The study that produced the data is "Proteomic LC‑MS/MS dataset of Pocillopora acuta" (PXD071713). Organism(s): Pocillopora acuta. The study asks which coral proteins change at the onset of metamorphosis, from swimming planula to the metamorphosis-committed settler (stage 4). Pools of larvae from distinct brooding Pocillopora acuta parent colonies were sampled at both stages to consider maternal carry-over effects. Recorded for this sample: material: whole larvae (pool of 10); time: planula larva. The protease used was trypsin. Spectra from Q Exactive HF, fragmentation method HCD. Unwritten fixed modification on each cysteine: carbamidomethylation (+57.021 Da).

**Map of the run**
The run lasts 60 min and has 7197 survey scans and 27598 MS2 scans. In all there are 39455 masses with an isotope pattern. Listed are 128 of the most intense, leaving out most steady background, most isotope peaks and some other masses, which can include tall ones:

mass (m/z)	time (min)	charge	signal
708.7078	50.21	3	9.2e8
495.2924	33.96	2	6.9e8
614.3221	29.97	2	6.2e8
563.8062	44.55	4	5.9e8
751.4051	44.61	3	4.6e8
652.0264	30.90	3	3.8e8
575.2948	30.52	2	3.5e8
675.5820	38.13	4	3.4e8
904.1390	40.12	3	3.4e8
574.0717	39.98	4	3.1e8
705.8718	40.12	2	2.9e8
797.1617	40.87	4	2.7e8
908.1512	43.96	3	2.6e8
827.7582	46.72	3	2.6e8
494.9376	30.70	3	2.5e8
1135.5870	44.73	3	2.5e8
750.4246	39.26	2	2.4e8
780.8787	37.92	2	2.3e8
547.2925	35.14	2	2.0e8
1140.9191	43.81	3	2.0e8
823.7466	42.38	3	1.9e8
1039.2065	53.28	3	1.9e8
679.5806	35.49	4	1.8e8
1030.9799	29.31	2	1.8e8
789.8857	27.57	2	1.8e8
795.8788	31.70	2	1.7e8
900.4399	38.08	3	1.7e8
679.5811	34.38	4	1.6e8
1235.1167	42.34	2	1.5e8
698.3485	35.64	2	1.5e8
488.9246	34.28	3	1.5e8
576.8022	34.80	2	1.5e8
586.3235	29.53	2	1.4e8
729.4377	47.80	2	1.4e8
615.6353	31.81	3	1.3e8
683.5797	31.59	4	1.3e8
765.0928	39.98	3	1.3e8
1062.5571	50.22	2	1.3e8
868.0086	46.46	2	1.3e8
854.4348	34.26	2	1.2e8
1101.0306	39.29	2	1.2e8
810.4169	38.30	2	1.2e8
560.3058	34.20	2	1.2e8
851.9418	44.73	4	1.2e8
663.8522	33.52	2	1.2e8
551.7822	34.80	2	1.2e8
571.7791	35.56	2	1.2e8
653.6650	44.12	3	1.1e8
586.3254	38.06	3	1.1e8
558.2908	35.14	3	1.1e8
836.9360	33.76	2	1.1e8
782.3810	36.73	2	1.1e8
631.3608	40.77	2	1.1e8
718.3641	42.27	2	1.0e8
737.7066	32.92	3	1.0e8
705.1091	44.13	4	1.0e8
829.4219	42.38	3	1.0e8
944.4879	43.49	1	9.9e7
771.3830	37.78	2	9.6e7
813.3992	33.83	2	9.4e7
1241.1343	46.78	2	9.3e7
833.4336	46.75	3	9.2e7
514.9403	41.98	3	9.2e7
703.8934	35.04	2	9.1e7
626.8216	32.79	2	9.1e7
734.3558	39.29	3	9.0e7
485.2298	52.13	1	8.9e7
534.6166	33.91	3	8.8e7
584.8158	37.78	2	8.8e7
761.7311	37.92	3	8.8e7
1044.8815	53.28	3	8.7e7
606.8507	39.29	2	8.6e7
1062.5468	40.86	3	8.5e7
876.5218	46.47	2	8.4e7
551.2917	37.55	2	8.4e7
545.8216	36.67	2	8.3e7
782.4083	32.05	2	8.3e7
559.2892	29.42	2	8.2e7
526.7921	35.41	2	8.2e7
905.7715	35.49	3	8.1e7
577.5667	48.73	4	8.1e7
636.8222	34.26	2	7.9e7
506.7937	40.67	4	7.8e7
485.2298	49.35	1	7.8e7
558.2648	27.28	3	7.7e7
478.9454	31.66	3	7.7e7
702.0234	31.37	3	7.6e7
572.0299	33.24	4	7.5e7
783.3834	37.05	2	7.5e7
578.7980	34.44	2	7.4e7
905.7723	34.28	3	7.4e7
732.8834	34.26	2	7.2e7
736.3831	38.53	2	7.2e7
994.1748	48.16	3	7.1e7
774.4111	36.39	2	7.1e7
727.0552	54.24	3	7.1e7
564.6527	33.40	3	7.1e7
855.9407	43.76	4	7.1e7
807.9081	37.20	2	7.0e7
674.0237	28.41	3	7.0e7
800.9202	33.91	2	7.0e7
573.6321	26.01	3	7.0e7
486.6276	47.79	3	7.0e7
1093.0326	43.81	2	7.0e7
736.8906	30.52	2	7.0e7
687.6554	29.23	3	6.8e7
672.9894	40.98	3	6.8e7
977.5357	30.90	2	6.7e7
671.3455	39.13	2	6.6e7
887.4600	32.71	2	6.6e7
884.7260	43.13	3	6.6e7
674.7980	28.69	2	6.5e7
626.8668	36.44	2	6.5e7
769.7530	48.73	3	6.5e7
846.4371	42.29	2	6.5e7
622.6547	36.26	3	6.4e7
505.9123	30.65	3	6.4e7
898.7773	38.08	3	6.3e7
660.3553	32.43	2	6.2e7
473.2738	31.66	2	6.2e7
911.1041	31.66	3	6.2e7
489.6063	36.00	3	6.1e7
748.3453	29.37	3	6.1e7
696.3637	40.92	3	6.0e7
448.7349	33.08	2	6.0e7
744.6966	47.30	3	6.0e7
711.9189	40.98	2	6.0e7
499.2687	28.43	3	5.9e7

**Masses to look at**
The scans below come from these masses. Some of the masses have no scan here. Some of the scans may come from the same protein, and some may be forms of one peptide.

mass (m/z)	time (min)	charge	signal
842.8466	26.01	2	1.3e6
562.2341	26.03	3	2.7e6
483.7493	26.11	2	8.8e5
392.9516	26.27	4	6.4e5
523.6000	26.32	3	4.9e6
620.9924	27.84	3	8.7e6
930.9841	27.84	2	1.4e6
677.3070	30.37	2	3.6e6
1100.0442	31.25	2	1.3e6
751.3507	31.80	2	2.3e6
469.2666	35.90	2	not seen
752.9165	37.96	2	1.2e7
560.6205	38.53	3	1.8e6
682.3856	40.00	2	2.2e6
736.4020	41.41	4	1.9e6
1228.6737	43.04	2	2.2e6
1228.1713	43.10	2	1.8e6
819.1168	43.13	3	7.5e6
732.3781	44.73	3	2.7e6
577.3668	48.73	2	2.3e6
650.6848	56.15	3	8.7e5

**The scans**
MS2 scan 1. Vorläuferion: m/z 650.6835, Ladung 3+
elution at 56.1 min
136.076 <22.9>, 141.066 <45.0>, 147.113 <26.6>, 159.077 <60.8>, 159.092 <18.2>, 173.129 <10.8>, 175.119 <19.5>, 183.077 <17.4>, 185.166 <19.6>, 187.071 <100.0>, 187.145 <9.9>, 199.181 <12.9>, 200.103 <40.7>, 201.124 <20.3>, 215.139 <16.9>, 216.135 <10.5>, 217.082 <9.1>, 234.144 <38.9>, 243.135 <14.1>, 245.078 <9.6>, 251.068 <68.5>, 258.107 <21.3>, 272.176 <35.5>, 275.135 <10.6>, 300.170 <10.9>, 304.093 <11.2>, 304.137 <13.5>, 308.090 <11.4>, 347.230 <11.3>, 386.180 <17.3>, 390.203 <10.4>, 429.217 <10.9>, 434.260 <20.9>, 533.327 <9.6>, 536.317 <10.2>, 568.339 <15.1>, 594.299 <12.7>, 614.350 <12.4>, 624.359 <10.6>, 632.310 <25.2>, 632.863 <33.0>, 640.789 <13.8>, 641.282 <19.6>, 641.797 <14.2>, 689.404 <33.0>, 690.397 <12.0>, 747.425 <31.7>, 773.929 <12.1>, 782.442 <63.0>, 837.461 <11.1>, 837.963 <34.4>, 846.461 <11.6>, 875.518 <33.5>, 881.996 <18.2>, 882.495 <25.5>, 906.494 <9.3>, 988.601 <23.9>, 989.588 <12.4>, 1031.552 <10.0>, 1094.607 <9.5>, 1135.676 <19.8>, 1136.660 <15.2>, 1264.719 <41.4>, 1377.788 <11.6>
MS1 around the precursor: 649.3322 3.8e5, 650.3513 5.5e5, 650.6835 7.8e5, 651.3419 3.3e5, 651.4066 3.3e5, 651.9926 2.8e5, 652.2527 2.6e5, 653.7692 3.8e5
Best candidate: GEAQWIEFLKDVVSLSK selected as M+1
Reliability: 0.99
From: Uncharacterized protein (pdam_00013548, A0A3M6TD29, Pocillopora damicornis)
Marked peaks: y1 (147.113), y2 (234.144), y3 (347.230), y4 (434.260), y5 (533.327), y7 (747.425), y8 (875.518), y9 (988.601), y10 (1135.676), y10(2+) (568.339), y11 (1264.719), y11(2+) (632.863), y12 (1377.788), y12(2+) (689.404), y13(2+) (782.442), y14(2+) (846.461), y15(2+) (881.996), b2 (187.071), b3 (258.107), y2-18 (216.135), y11-17(2+) (624.359), y13-17(2+) (773.929), y14-18(2+) (837.461), y14-17(2+) (837.963), a2 (159.077), internal SL-28 (173.129), internal AQ (200.103), internal SL (201.124), internal IE-28 (215.139), internal IE (243.135), internal WI-28 (272.176), internal WI (300.170), internal AQW (386.180), internal IEF (390.203), immonium W (159.092), y15(2+) 13C (882.495)

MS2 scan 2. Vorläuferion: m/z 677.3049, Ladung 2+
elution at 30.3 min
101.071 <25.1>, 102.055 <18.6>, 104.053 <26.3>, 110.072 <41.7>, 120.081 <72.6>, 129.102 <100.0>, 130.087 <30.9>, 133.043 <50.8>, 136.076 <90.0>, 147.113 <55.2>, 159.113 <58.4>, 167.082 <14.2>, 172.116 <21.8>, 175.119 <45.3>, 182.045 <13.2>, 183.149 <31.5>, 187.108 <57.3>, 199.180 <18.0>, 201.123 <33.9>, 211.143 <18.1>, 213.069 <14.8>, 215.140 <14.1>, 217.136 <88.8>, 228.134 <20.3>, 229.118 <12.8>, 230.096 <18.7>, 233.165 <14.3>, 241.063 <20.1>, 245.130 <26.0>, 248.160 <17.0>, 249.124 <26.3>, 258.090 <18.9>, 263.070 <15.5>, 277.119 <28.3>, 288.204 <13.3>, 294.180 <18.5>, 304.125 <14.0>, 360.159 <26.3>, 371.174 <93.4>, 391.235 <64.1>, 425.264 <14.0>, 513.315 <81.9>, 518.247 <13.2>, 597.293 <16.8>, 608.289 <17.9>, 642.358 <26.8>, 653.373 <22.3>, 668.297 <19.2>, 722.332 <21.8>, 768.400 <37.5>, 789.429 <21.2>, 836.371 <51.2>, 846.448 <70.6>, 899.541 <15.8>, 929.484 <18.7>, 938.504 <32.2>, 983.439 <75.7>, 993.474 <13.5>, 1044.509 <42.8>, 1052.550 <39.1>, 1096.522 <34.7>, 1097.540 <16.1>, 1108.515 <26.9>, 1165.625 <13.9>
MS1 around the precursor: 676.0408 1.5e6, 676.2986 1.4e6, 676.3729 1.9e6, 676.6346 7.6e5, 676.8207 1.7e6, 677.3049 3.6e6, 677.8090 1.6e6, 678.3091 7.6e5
Best candidate: CPLFNNGCPFK
Reliability: 0.99
From: Uncharacterized protein (pdam_00013548, A0A3M6TD29, Pocillopora damicornis)
Marked peaks: y1 (147.113), y2 (294.180), y3 (391.235), y5 (608.289), y6 (722.332), y7 (836.371), y8 (983.439), y9 (1096.522), y10(2+) (597.293), b2 (258.090), b3 (371.174), b4 (518.247), y1-18 (129.102), y1-17 (130.087), a1 (133.043), a2 (230.096), precursor-18(2+) (668.297), immonium F (120.081)
Probable co-eluting peptide: SVLNGLDVEHIR [z=2] - y1 (175.119), b2 (187.108), y2 (288.204), y3 (425.264), y5 (653.373), y6 (768.400), y8 (938.504), y9 (1052.550), y10 (1165.625)

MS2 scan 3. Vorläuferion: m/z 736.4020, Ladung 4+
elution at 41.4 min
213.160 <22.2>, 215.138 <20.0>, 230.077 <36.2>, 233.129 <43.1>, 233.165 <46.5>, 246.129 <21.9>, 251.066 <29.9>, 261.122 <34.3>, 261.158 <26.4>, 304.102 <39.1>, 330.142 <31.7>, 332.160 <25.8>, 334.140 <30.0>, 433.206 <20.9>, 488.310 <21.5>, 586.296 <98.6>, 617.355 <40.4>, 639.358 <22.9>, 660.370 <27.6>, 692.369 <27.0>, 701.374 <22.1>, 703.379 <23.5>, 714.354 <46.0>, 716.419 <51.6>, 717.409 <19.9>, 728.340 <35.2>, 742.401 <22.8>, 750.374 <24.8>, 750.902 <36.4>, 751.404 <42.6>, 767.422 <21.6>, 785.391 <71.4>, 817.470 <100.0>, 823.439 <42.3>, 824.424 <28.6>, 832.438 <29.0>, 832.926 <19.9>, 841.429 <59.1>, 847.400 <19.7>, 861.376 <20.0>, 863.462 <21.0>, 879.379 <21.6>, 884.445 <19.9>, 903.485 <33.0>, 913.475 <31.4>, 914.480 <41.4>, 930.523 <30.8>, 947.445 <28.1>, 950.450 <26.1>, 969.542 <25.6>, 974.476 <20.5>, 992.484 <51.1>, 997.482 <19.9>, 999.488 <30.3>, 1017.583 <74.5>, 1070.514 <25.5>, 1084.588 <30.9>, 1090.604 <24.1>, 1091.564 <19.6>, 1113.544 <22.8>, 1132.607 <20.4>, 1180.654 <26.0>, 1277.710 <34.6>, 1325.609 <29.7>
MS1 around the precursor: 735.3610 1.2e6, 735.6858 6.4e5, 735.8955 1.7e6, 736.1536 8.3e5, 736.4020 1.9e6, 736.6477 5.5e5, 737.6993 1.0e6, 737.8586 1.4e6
Best candidate: DNAGKEILKPAYTVYPYSLTVEEIVK selected as M+2
Reliability: 0.90
From: Uncharacterized protein (pdam_00013548, A0A3M6TD29, Pocillopora damicornis)
Marked peaks: y4 (488.310), y5 (617.355), y6 (716.419), y7 (817.470), y9 (1017.583), y10 (1180.654), y11 (1277.710), y11(2+) (639.358), b2 (230.077), b8 (841.429), b9 (969.542), b13(2+) (701.374), b14(2+) (750.902), b15(2+) (832.438), b20(3+) (742.401), b8-18 (823.439), b8-17 (824.424), b13-18(2+) (692.369), b18-17(2+) (997.482), internal PAY (332.160), b14(2+) 13C (751.404)

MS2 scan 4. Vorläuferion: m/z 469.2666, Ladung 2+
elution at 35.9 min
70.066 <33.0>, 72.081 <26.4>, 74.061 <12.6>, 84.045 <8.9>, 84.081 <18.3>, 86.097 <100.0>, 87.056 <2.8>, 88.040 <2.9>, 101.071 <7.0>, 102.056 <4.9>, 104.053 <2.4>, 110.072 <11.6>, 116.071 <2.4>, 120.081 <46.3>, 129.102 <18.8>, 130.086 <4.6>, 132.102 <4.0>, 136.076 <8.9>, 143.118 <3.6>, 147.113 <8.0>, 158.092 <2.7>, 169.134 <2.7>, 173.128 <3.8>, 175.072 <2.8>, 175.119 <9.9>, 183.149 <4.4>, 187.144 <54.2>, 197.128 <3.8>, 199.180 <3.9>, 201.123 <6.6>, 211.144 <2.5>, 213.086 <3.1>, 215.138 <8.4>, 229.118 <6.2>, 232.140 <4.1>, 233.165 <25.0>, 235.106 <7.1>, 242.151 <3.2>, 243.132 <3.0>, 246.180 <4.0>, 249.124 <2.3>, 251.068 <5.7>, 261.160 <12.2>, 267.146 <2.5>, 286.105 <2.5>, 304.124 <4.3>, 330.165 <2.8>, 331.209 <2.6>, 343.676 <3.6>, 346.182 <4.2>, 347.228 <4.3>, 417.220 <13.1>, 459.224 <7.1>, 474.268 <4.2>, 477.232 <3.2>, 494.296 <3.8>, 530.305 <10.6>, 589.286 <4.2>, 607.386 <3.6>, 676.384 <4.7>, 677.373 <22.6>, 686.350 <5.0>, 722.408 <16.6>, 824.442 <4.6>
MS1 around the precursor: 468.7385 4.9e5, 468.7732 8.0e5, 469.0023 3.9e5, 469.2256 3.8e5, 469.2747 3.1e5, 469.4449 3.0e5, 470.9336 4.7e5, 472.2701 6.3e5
Best candidate: LFFLAGNR
Reliability: 0.99
From: Threonyl/alanyl tRNA synthetase SAD domain-containing protein (pdam_00012999, A0A3M6U5B3, Pocillopora damicornis)
Marked peaks: y1 (175.119), y3 (346.182), y4 (417.220), y5 (530.305), y6 (677.373), y7 (824.442), b2 (261.160), y1-17 (158.092), a2 (233.165), internal LAG (242.151), immonium L/I (86.097), immonium N (87.056), immonium F (120.081)

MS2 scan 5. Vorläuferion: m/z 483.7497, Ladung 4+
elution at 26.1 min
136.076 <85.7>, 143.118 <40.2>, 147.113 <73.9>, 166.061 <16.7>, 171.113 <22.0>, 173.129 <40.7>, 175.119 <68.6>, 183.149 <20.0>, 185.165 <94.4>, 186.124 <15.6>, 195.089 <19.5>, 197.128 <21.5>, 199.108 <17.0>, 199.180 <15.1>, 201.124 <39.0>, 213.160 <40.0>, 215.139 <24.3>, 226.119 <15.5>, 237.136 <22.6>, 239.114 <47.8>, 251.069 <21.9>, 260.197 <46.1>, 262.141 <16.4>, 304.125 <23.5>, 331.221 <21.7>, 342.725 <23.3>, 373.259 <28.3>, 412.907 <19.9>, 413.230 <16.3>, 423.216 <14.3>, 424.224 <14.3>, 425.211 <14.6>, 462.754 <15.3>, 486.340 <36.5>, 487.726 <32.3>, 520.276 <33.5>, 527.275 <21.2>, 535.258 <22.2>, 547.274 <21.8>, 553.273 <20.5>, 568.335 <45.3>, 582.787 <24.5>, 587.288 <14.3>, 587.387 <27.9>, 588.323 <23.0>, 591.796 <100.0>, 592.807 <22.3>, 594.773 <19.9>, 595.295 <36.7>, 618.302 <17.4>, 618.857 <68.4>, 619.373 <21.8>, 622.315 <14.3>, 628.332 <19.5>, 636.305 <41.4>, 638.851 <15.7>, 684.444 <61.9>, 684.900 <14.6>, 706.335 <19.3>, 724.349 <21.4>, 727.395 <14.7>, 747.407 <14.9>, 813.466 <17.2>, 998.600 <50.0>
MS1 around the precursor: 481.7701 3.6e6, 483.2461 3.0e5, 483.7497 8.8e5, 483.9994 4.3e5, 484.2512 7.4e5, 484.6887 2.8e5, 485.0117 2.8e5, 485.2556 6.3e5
Best candidate: VHPSNTIEEVLEHDRR selected as M+1
Reliability: 0.99
From: Peptidase M20 dimerisation domain-containing protein (pdam_00010946, A0A3M6UGW4, Pocillopora damicornis)
Marked peaks: y1 (175.119), y2 (331.221), y7(2+) (462.754), y8(2+) (527.275), y9(2+) (591.796), b2 (237.136), b5 (535.258), b6 (636.305), y9-18(2+) (582.787), b6-18 (618.302)

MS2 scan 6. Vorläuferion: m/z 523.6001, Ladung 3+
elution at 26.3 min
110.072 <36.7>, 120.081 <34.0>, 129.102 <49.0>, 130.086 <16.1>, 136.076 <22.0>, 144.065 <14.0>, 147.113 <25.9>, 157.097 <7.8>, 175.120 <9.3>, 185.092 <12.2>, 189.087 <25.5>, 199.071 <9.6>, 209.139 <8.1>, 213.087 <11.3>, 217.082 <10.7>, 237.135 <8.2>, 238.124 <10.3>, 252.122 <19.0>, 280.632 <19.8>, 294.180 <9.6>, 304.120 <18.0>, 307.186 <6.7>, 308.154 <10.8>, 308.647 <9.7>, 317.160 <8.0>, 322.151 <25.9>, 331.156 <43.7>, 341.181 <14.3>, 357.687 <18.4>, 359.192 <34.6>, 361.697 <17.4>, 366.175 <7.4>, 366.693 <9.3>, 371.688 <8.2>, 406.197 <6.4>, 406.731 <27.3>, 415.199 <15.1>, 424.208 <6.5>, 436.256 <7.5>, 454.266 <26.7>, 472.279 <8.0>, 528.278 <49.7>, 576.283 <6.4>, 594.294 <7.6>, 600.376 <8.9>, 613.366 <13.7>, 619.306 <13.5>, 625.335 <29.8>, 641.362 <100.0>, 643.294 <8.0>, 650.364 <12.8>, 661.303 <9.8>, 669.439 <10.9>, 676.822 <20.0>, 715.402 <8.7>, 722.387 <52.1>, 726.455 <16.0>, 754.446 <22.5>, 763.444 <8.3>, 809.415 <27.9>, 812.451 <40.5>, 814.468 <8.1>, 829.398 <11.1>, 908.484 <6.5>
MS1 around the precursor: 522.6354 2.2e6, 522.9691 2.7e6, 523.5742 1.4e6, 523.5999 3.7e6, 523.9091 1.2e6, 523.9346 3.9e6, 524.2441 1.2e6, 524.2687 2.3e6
Best candidate: HVEHGTVSPPSFFK
Reliability: 0.99
From: Uncharacterized protein (pdam_00013548, A0A3M6TD29, Pocillopora damicornis)
Marked peaks: y1 (147.113), y2 (294.180), y4 (528.278), y5 (625.335), y6 (722.387), y6(2+) (361.697), y7 (809.415), y8 (908.484), b2 (237.135), b3 (366.175), b4(2+) (252.122), b5(2+) (280.632), b6 (661.303), b6(2+) (331.156), b8(2+) (424.208), y1-18 (129.102), y1-17 (130.086), b6-18 (643.294), b6-18(2+) (322.151), b7-18(2+) (371.688), b8-18 (829.398), b8-18(2+) (415.199), a2 (209.139), internal SP-28 (157.097), internal SP (185.092), internal PPSFF (576.283), immonium H (110.072), immonium F (120.081)

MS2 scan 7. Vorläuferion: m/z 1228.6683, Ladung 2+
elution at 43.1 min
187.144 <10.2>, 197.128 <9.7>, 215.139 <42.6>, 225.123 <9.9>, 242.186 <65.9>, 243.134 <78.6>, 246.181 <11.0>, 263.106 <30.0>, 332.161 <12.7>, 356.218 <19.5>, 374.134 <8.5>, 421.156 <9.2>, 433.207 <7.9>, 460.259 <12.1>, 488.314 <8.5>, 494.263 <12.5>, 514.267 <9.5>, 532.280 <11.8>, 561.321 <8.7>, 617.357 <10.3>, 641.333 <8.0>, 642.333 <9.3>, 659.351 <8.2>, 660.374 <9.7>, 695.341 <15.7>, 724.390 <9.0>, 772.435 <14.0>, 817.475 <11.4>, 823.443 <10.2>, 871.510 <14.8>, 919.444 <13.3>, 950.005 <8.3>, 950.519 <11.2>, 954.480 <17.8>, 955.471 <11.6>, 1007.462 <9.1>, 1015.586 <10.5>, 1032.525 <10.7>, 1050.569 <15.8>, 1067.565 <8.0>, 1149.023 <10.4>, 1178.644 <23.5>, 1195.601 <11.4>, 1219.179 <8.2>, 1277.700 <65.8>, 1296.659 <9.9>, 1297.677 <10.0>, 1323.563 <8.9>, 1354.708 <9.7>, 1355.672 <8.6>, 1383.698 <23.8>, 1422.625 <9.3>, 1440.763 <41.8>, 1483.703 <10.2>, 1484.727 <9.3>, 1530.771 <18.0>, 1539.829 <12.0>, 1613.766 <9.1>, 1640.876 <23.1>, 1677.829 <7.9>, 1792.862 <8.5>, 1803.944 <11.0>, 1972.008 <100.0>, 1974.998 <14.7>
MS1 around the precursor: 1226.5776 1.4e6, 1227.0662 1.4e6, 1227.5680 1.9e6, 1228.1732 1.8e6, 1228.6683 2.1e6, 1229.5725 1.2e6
Best candidate: EILKPAYTVYPYSLTVEEIVK selected as M+1
Reliability: 0.99
From: Uncharacterized protein (pdam_00013548, A0A3M6TD29, Pocillopora damicornis)
Marked peaks: y2 (246.181), y4 (488.314), y5 (617.357), y7 (817.475), y11 (1277.700), y12 (1440.763), y13 (1539.829), y14 (1640.876), y15 (1803.944), y17 (1972.008), y18(2+) (1050.569), b2 (243.134), b3 (356.218), b9 (1015.586), b10 (1178.644), b2-18 (225.123), a2 (215.139), precursor-18(2+) (1219.179), internal LK (242.186), internal PAY (332.161), internal PAYT (433.207), internal KPAY (460.259), internal PAYTV (532.280), internal PAYTVY (695.341)

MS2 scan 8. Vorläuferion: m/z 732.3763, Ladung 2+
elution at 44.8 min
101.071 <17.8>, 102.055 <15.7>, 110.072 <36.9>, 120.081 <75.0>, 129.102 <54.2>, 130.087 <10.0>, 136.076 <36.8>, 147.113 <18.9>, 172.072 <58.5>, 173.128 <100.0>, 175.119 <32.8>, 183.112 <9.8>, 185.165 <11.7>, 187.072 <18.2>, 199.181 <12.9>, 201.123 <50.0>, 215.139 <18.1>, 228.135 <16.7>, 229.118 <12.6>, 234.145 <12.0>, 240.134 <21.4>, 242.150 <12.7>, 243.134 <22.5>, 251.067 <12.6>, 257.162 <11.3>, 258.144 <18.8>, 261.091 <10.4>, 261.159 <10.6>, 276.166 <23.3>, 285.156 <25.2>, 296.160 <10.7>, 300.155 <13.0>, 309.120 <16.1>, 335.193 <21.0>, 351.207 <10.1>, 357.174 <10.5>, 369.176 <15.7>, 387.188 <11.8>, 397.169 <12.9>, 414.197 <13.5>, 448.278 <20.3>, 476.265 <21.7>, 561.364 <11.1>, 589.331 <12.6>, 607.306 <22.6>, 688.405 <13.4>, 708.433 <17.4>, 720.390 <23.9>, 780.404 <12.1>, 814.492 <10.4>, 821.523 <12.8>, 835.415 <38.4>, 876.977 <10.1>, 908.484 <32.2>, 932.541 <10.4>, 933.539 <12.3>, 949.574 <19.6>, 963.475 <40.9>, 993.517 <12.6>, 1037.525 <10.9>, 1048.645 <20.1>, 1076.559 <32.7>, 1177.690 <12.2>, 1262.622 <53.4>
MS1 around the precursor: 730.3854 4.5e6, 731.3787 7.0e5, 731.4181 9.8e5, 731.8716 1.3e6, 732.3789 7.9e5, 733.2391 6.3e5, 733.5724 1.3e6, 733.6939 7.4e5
Best candidate: TVGELQDIMGLMR selected as M+1
Reliability: 0.99
From: Uncharacterized protein (pdam_00013548, A0A3M6TD29, Pocillopora damicornis)
Marked peaks: y1 (175.119), y4 (476.265), y5 (607.306), y6 (720.390), y7 (835.415), y8 (963.475), y9 (1076.559), y11 (1262.622), b2 (201.123), b3 (258.144), b4 (387.188), b2-18 (183.112), b3-18 (240.134), b4-18 (369.176), a2 (173.128), internal GEL (300.155), internal LQD (357.174), immonium Q (101.071), immonium E (102.055)

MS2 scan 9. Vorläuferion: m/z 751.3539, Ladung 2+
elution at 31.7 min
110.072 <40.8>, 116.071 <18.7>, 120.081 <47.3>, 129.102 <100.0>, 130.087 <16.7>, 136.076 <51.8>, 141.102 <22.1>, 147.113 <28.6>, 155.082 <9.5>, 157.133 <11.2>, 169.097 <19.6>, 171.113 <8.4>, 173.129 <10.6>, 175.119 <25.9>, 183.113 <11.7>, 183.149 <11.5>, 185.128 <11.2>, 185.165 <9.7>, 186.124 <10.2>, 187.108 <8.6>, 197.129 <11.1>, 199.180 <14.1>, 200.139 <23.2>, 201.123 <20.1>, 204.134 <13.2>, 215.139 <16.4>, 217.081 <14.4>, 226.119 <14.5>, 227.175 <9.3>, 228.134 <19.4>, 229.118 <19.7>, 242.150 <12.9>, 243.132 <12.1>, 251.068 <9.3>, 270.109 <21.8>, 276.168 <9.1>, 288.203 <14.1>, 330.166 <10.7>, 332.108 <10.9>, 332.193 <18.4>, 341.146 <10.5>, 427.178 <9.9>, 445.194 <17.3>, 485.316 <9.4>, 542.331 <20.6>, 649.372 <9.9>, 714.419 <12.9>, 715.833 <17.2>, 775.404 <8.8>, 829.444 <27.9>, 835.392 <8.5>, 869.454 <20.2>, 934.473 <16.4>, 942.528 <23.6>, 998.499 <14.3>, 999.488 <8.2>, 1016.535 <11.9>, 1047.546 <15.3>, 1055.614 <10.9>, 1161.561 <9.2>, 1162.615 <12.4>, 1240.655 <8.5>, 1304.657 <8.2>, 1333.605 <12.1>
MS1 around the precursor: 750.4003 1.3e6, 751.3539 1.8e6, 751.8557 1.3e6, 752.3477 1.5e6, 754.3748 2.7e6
Best candidate: not identified

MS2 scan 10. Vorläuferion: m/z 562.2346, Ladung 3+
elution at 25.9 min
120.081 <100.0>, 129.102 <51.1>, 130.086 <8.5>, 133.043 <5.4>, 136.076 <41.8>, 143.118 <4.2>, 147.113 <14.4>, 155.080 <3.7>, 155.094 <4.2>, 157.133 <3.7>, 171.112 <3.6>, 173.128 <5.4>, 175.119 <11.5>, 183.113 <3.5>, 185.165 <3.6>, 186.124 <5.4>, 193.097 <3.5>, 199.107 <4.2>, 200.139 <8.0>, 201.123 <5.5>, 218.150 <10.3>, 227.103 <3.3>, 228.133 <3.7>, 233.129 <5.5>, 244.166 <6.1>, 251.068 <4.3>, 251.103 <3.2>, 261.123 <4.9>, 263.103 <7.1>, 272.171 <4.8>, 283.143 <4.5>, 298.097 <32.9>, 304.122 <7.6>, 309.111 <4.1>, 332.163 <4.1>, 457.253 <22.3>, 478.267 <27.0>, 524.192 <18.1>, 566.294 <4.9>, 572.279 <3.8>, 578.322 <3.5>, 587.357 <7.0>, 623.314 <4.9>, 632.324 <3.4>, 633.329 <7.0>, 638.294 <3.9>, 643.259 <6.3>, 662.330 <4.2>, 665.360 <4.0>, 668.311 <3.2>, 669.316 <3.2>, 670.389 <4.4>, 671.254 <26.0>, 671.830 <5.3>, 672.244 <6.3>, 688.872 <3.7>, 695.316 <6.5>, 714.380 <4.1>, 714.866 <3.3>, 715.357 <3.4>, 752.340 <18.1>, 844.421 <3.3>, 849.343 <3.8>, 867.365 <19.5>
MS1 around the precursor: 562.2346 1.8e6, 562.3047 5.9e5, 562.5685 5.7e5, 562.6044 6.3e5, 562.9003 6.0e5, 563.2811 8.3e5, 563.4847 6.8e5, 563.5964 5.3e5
Best candidate: HCPEFFDGGCPYAK
Reliability: 0.99
From: Uncharacterized protein (pdam_00013548, A0A3M6TD29, Pocillopora damicornis)
Marked peaks: y1 (147.113), y2 (218.150), y4 (478.267), y5 (638.294), y6 (695.316), y7 (752.340), y8 (867.365), b2 (298.097), b4 (524.192), b5 (671.254), y1-18 (129.102), y1-17 (130.086), y2-18 (200.139), y2-17 (201.123), internal PE-28 (199.107), internal PE (227.103), internal PY-28 (233.129), internal PY (261.123), internal FD (263.103), internal PYA (332.163), immonium F (120.081), immonium C(cam) (133.043), immonium Y (136.076)

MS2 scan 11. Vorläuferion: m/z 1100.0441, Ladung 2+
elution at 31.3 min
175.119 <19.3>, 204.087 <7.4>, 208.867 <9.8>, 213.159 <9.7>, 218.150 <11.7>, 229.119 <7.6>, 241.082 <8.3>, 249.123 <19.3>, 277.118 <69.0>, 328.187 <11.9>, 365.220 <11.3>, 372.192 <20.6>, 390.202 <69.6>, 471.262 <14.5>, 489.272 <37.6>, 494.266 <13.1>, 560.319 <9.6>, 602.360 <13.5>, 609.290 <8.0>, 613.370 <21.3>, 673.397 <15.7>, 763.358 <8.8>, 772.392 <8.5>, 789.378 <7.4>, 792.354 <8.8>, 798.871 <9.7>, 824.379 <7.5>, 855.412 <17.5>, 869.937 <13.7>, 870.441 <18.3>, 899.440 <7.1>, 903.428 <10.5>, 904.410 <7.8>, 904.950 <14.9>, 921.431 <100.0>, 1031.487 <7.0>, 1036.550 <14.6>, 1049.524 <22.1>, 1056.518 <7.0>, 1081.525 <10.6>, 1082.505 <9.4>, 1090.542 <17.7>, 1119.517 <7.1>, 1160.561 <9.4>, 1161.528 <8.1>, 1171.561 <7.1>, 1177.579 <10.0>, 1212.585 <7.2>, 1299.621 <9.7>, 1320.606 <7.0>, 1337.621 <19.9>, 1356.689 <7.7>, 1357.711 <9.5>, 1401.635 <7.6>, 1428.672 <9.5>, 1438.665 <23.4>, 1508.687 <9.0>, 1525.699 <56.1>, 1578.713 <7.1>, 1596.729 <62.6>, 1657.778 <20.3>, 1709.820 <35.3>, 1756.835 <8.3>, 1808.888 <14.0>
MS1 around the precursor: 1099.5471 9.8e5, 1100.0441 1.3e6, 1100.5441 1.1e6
Best candidate: EFIVLASTCQKPSQDEFAK selected as M+1
Reliability: 0.99
From: Adenylyl cyclase-associated protein (pdam_00015675, A0A3M6TZD8, Pocillopora damicornis)
Marked peaks: y2 (218.150), y3 (365.220), y4 (494.266), y5 (609.290), y7 (824.379), y8 (921.431), y9 (1049.524), y10 (1177.579), y11 (1337.621), y12 (1438.665), y13 (1525.699), y13(2+) (763.358), y14 (1596.729), y14(2+) (798.871), y15 (1709.820), y15(2+) (855.412), y16 (1808.888), y16(2+) (904.950), b2 (277.118), b3 (390.202), b4 (489.272), b5 (602.360), b6 (673.397), y8-18 (903.428), y8-17 (904.410), y10-17 (1160.561), y11-17 (1320.606), y13-17 (1508.687), y14-18 (1578.713), b3-18 (372.192), b4-18 (471.262), b12-18 (1356.689), a2 (249.123), precursor-18(2+) (1090.542), internal IV (213.159)

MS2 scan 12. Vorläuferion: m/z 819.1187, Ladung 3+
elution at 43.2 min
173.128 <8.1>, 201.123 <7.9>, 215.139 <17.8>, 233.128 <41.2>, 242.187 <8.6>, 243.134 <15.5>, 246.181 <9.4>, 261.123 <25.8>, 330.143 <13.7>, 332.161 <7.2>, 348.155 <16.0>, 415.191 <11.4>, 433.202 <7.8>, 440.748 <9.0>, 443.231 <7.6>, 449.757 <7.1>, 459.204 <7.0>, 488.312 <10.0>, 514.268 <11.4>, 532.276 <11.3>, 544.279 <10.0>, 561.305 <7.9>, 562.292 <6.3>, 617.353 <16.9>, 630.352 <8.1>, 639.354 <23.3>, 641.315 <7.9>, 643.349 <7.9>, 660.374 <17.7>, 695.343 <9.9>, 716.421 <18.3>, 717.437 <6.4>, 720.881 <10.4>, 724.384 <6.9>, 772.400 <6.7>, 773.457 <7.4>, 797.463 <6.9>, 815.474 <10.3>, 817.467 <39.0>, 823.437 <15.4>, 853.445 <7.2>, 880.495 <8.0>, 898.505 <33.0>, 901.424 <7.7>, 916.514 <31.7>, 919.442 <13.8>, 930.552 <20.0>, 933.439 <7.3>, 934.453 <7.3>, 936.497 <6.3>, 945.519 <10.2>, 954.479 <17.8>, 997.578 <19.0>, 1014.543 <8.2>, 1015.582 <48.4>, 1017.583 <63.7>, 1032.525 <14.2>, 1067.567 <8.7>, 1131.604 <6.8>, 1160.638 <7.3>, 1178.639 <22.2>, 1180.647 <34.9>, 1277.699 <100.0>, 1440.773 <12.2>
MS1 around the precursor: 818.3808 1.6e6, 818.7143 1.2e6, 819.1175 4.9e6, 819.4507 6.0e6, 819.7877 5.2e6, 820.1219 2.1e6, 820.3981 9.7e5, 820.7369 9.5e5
Best candidate: EILKPAYTVYPYSLTVEEIVK
Reliability: 0.99
From: Uncharacterized protein (pdam_00013548, A0A3M6TD29, Pocillopora damicornis)
Marked peaks: y2 (246.181), y4 (488.312), y5 (617.353), y6 (716.421), y7 (817.467), y8 (930.552), y9 (1017.583), y10 (1180.647), y11 (1277.699), y11(2+) (639.354), y12 (1440.773), y12(2+) (720.881), b2 (243.134), b7 (815.474), b8 (916.514), b9 (1015.582), b10 (1178.639), y11-18(2+) (630.352), b7-18 (797.463), b8-18 (898.505), b8-18(2+) (449.757), b9-18 (997.578), b10-18 (1160.638), a2 (215.139), internal TV-28 (173.128), internal TV (201.123), internal YP-28 (233.128), internal LK (242.187), internal YP (261.123), internal PYS-18 (330.143), internal PAY (332.161), internal PYS (348.155), internal PAYTV (532.276), internal PYSLT (562.292), internal PAYTVY (695.343)

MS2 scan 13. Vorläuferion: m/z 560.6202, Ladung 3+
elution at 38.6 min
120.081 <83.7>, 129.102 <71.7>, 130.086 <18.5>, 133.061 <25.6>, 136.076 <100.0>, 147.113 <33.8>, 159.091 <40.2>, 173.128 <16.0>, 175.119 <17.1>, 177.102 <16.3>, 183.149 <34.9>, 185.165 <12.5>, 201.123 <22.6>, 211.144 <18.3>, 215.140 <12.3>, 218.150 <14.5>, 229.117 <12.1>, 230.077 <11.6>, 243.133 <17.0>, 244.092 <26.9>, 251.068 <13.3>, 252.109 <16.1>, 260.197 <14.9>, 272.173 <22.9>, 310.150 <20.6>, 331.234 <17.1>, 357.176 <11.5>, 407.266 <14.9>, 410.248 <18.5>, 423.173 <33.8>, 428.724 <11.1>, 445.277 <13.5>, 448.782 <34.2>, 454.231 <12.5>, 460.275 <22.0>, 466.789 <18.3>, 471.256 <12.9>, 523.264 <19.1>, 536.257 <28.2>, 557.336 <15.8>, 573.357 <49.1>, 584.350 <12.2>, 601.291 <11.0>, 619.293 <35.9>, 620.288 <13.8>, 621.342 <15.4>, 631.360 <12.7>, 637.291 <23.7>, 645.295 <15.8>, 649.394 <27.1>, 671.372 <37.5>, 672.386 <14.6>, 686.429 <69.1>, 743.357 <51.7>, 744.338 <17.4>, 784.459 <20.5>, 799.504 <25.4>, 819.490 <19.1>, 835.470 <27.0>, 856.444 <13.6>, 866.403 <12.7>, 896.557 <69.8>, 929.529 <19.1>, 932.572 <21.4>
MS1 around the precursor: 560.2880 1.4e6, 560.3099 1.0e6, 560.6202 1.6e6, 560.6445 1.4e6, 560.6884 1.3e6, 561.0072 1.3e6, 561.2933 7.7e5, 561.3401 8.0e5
Best candidate: DQSKGEAQWIEFLK selected as M+1
Reliability: 0.95
From: Uncharacterized protein (pdam_00013548, A0A3M6TD29, Pocillopora damicornis)
Marked peaks: y1 (147.113), y2 (260.197), y3 (407.266), y5 (649.394), y6 (835.470), b2 (244.092), y1-18 (129.102), y1-17 (130.086), immonium F (120.081), immonium W (159.091)

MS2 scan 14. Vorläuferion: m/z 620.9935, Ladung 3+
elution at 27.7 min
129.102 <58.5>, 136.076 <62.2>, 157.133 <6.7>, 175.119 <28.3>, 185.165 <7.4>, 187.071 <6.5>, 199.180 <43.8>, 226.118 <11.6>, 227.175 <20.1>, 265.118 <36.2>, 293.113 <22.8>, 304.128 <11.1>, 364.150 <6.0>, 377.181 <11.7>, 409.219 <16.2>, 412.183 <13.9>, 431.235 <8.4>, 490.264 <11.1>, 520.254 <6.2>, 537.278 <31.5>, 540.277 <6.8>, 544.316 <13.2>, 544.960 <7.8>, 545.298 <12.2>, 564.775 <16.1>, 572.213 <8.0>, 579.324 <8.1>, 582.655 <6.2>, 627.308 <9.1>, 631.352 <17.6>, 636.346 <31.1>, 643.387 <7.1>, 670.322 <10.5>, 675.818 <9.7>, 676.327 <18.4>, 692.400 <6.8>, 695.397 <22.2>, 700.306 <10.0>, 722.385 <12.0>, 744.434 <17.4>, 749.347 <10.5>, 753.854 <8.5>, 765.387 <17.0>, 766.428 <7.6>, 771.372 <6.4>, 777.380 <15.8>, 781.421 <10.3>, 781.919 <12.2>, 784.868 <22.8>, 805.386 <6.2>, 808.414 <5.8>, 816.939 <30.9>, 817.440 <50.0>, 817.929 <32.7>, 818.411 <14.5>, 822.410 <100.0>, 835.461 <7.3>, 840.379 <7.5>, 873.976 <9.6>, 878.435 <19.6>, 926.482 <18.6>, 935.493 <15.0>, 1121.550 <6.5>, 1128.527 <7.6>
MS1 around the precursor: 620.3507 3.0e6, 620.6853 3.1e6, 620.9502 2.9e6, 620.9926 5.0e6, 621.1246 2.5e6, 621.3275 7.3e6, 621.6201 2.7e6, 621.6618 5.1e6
Best candidate: ILKPQADCIGEVQSFR
Reliability: 0.99
From: Adenylyl cyclase-associated protein (pdam_00015675, A0A3M6TZD8, Pocillopora damicornis)
Marked peaks: y1 (175.119), y3 (409.219), y4 (537.278), y5 (636.346), y6 (765.387), y7 (822.410), y8 (935.493), y13(2+) (753.854), b2 (227.175), b8 (926.482), y4-17 (520.254), y7-17 (805.386), b10-17(2+) (540.277), a2 (199.180), internal PQAD (412.183), internal PQADC (572.213)

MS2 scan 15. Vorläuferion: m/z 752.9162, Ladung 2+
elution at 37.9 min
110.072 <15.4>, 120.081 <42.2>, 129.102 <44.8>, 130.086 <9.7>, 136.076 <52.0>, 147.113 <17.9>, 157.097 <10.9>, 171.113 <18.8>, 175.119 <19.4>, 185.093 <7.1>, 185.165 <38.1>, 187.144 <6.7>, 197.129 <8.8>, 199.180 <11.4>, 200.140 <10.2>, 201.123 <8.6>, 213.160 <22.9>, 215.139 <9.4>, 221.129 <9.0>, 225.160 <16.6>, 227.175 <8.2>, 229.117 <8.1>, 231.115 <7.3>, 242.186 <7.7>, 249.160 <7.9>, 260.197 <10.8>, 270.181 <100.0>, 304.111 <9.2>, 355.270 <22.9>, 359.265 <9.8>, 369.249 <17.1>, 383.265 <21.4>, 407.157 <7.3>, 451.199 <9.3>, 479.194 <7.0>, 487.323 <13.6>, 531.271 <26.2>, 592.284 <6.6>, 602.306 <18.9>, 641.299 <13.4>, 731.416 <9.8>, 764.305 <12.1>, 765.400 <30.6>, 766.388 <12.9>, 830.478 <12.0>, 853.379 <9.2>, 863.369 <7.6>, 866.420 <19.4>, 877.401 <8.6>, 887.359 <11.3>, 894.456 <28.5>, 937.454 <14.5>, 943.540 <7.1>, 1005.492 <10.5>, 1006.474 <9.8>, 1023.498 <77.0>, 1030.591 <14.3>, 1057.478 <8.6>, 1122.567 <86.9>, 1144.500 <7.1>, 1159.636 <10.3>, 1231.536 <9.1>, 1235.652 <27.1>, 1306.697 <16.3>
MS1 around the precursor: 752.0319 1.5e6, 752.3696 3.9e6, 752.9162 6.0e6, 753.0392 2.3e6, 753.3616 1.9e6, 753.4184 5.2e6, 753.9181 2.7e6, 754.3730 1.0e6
Best candidate: LGVIVEEYDQVLK
Reliability: 0.99
From: Adenylyl cyclase-associated protein (pdam_00015675, A0A3M6TZD8, Pocillopora damicornis)
Marked peaks: y1 (147.113), y2 (260.197), y3 (359.265), y4 (487.323), y7 (894.456), y8 (1023.498), y9 (1122.567), y10 (1235.652), b2 (171.113), b3 (270.181), b4 (383.265), y1-18 (129.102), y1-17 (130.086), y8-18 (1005.492), y8-17 (1006.474), a3 (242.186), a4 (355.270), internal GV (157.097), internal VI-28 (185.165), internal VE-28 (201.123), internal VI (213.160), internal VE (229.117), internal GVIV (369.249), internal YDQ (407.157), immonium Y (136.076)

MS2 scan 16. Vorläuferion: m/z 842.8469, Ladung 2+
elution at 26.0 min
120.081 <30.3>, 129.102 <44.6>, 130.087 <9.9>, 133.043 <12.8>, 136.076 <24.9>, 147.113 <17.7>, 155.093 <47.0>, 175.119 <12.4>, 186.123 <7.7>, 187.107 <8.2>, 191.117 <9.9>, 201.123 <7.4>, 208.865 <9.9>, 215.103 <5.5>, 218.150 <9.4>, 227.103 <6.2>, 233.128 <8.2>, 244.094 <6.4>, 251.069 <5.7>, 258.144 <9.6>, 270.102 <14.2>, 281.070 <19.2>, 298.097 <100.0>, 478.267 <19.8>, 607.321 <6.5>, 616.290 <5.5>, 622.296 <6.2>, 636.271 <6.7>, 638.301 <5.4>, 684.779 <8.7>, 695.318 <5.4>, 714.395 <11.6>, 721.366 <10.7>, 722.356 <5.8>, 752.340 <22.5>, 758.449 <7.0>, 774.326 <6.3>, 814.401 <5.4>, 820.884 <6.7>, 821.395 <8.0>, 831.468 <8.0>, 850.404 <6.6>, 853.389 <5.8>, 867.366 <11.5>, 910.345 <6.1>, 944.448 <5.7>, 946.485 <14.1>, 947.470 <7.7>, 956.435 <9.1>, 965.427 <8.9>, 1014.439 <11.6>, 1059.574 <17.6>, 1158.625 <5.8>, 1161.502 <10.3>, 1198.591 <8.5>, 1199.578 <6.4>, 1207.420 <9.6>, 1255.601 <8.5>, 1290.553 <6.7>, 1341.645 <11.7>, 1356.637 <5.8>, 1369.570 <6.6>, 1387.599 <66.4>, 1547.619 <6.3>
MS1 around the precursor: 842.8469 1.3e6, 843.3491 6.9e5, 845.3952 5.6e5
Same neutral mass as scan 10, at another charge and at about the same time. Recurring here: that scan's b2, y1, y2, y4, y5, y6, y7 and y8.
Best candidate: HCPEFFDGGCPYAK
Reliability: 0.99
From: Uncharacterized protein (pdam_00013548, A0A3M6TD29, Pocillopora damicornis)
Marked peaks: y1 (147.113), y2 (218.150), y4 (478.267), y5 (638.301), y6 (695.318), y7 (752.340), y8 (867.366), y9 (1014.439), y10 (1161.502), y11 (1290.553), y12 (1387.599), y13 (1547.619), y13(2+) (774.326), b2 (298.097), b10 (1207.420), y1-18 (129.102), y1-17 (130.087), y2-17 (201.123), y12-18 (1369.570), a2 (270.102), internal PE (227.103), internal PEFFD (636.271), immonium F (120.081), immonium C(cam) (133.043), immonium Y (136.076)

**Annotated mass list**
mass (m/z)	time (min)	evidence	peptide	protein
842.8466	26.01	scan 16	HCPEFFDGGCPYAK	Uncharacterized protein (A0A3M6TD29)
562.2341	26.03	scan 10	HCPEFFDGGCPYAK	Uncharacterized protein (A0A3M6TD29)
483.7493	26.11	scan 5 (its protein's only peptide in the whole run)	VHPSNTIEEVLEHDRR selected as M+1	Peptidase M20 dimerisation domain-containing protein (A0A3M6UGW4) (rests on one peptide)
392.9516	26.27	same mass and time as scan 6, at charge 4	HVEHGTVSPPSFFK	Uncharacterized protein (A0A3M6TD29)
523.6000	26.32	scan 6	HVEHGTVSPPSFFK	Uncharacterized protein (A0A3M6TD29)
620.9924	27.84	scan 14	ILKPQADCIGEVQSFR	Adenylyl cyclase-associated protein (A0A3M6TZD8)
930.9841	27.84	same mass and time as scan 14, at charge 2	ILKPQADCIGEVQSFR	Adenylyl cyclase-associated protein (A0A3M6TZD8)
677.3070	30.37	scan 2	CPLFNNGCPFK	Uncharacterized protein (A0A3M6TD29)
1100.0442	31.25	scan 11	EFIVLASTCQKPSQDEFAK selected as M+1	Adenylyl cyclase-associated protein (A0A3M6TZD8)
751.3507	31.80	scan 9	unknown	-
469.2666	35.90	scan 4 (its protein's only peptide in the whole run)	LFFLAGNR	Threonyl/alanyl tRNA synthetase SAD domain-containing protein (A0A3M6U5B3) (rests on one peptide)
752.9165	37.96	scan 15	LGVIVEEYDQVLK	Adenylyl cyclase-associated protein (A0A3M6TZD8)
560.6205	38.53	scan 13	DQSKGEAQWIEFLK selected as M+1	Uncharacterized protein (A0A3M6TD29)
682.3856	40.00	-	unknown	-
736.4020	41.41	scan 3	DNAGKEILKPAYTVYPYSLTVEEIVK selected as M+2	Uncharacterized protein (A0A3M6TD29)
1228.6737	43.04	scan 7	EILKPAYTVYPYSLTVEEIVK selected as M+1	Uncharacterized protein (A0A3M6TD29)
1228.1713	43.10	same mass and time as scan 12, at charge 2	EILKPAYTVYPYSLTVEEIVK	Uncharacterized protein (A0A3M6TD29)
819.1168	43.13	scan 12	EILKPAYTVYPYSLTVEEIVK	Uncharacterized protein (A0A3M6TD29)
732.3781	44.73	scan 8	TVGELQDIMGLMR selected as M+1	Uncharacterized protein (A0A3M6TD29)
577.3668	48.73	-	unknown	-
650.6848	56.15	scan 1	GEAQWIEFLKDVVSLSK selected as M+1	Uncharacterized protein (A0A3M6TD29)

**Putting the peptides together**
- Scans 1, 2, 3, 6, 7, 8, 10, 12, 13 and 16: 8 peptides of Uncharacterized protein (pdam_00013548, A0A3M6TD29, Pocillopora damicornis). These scans cover residues 18-31, 57-90, 164-174, 214-227 and 235-260 of its 369 residues.
- Scans 11, 14 and 15: 3 peptides of Adenylyl cyclase-associated protein (pdam_00015675, A0A3M6TZD8, Pocillopora damicornis). These scans cover residues 34-46 and 79-113 of its 442 residues.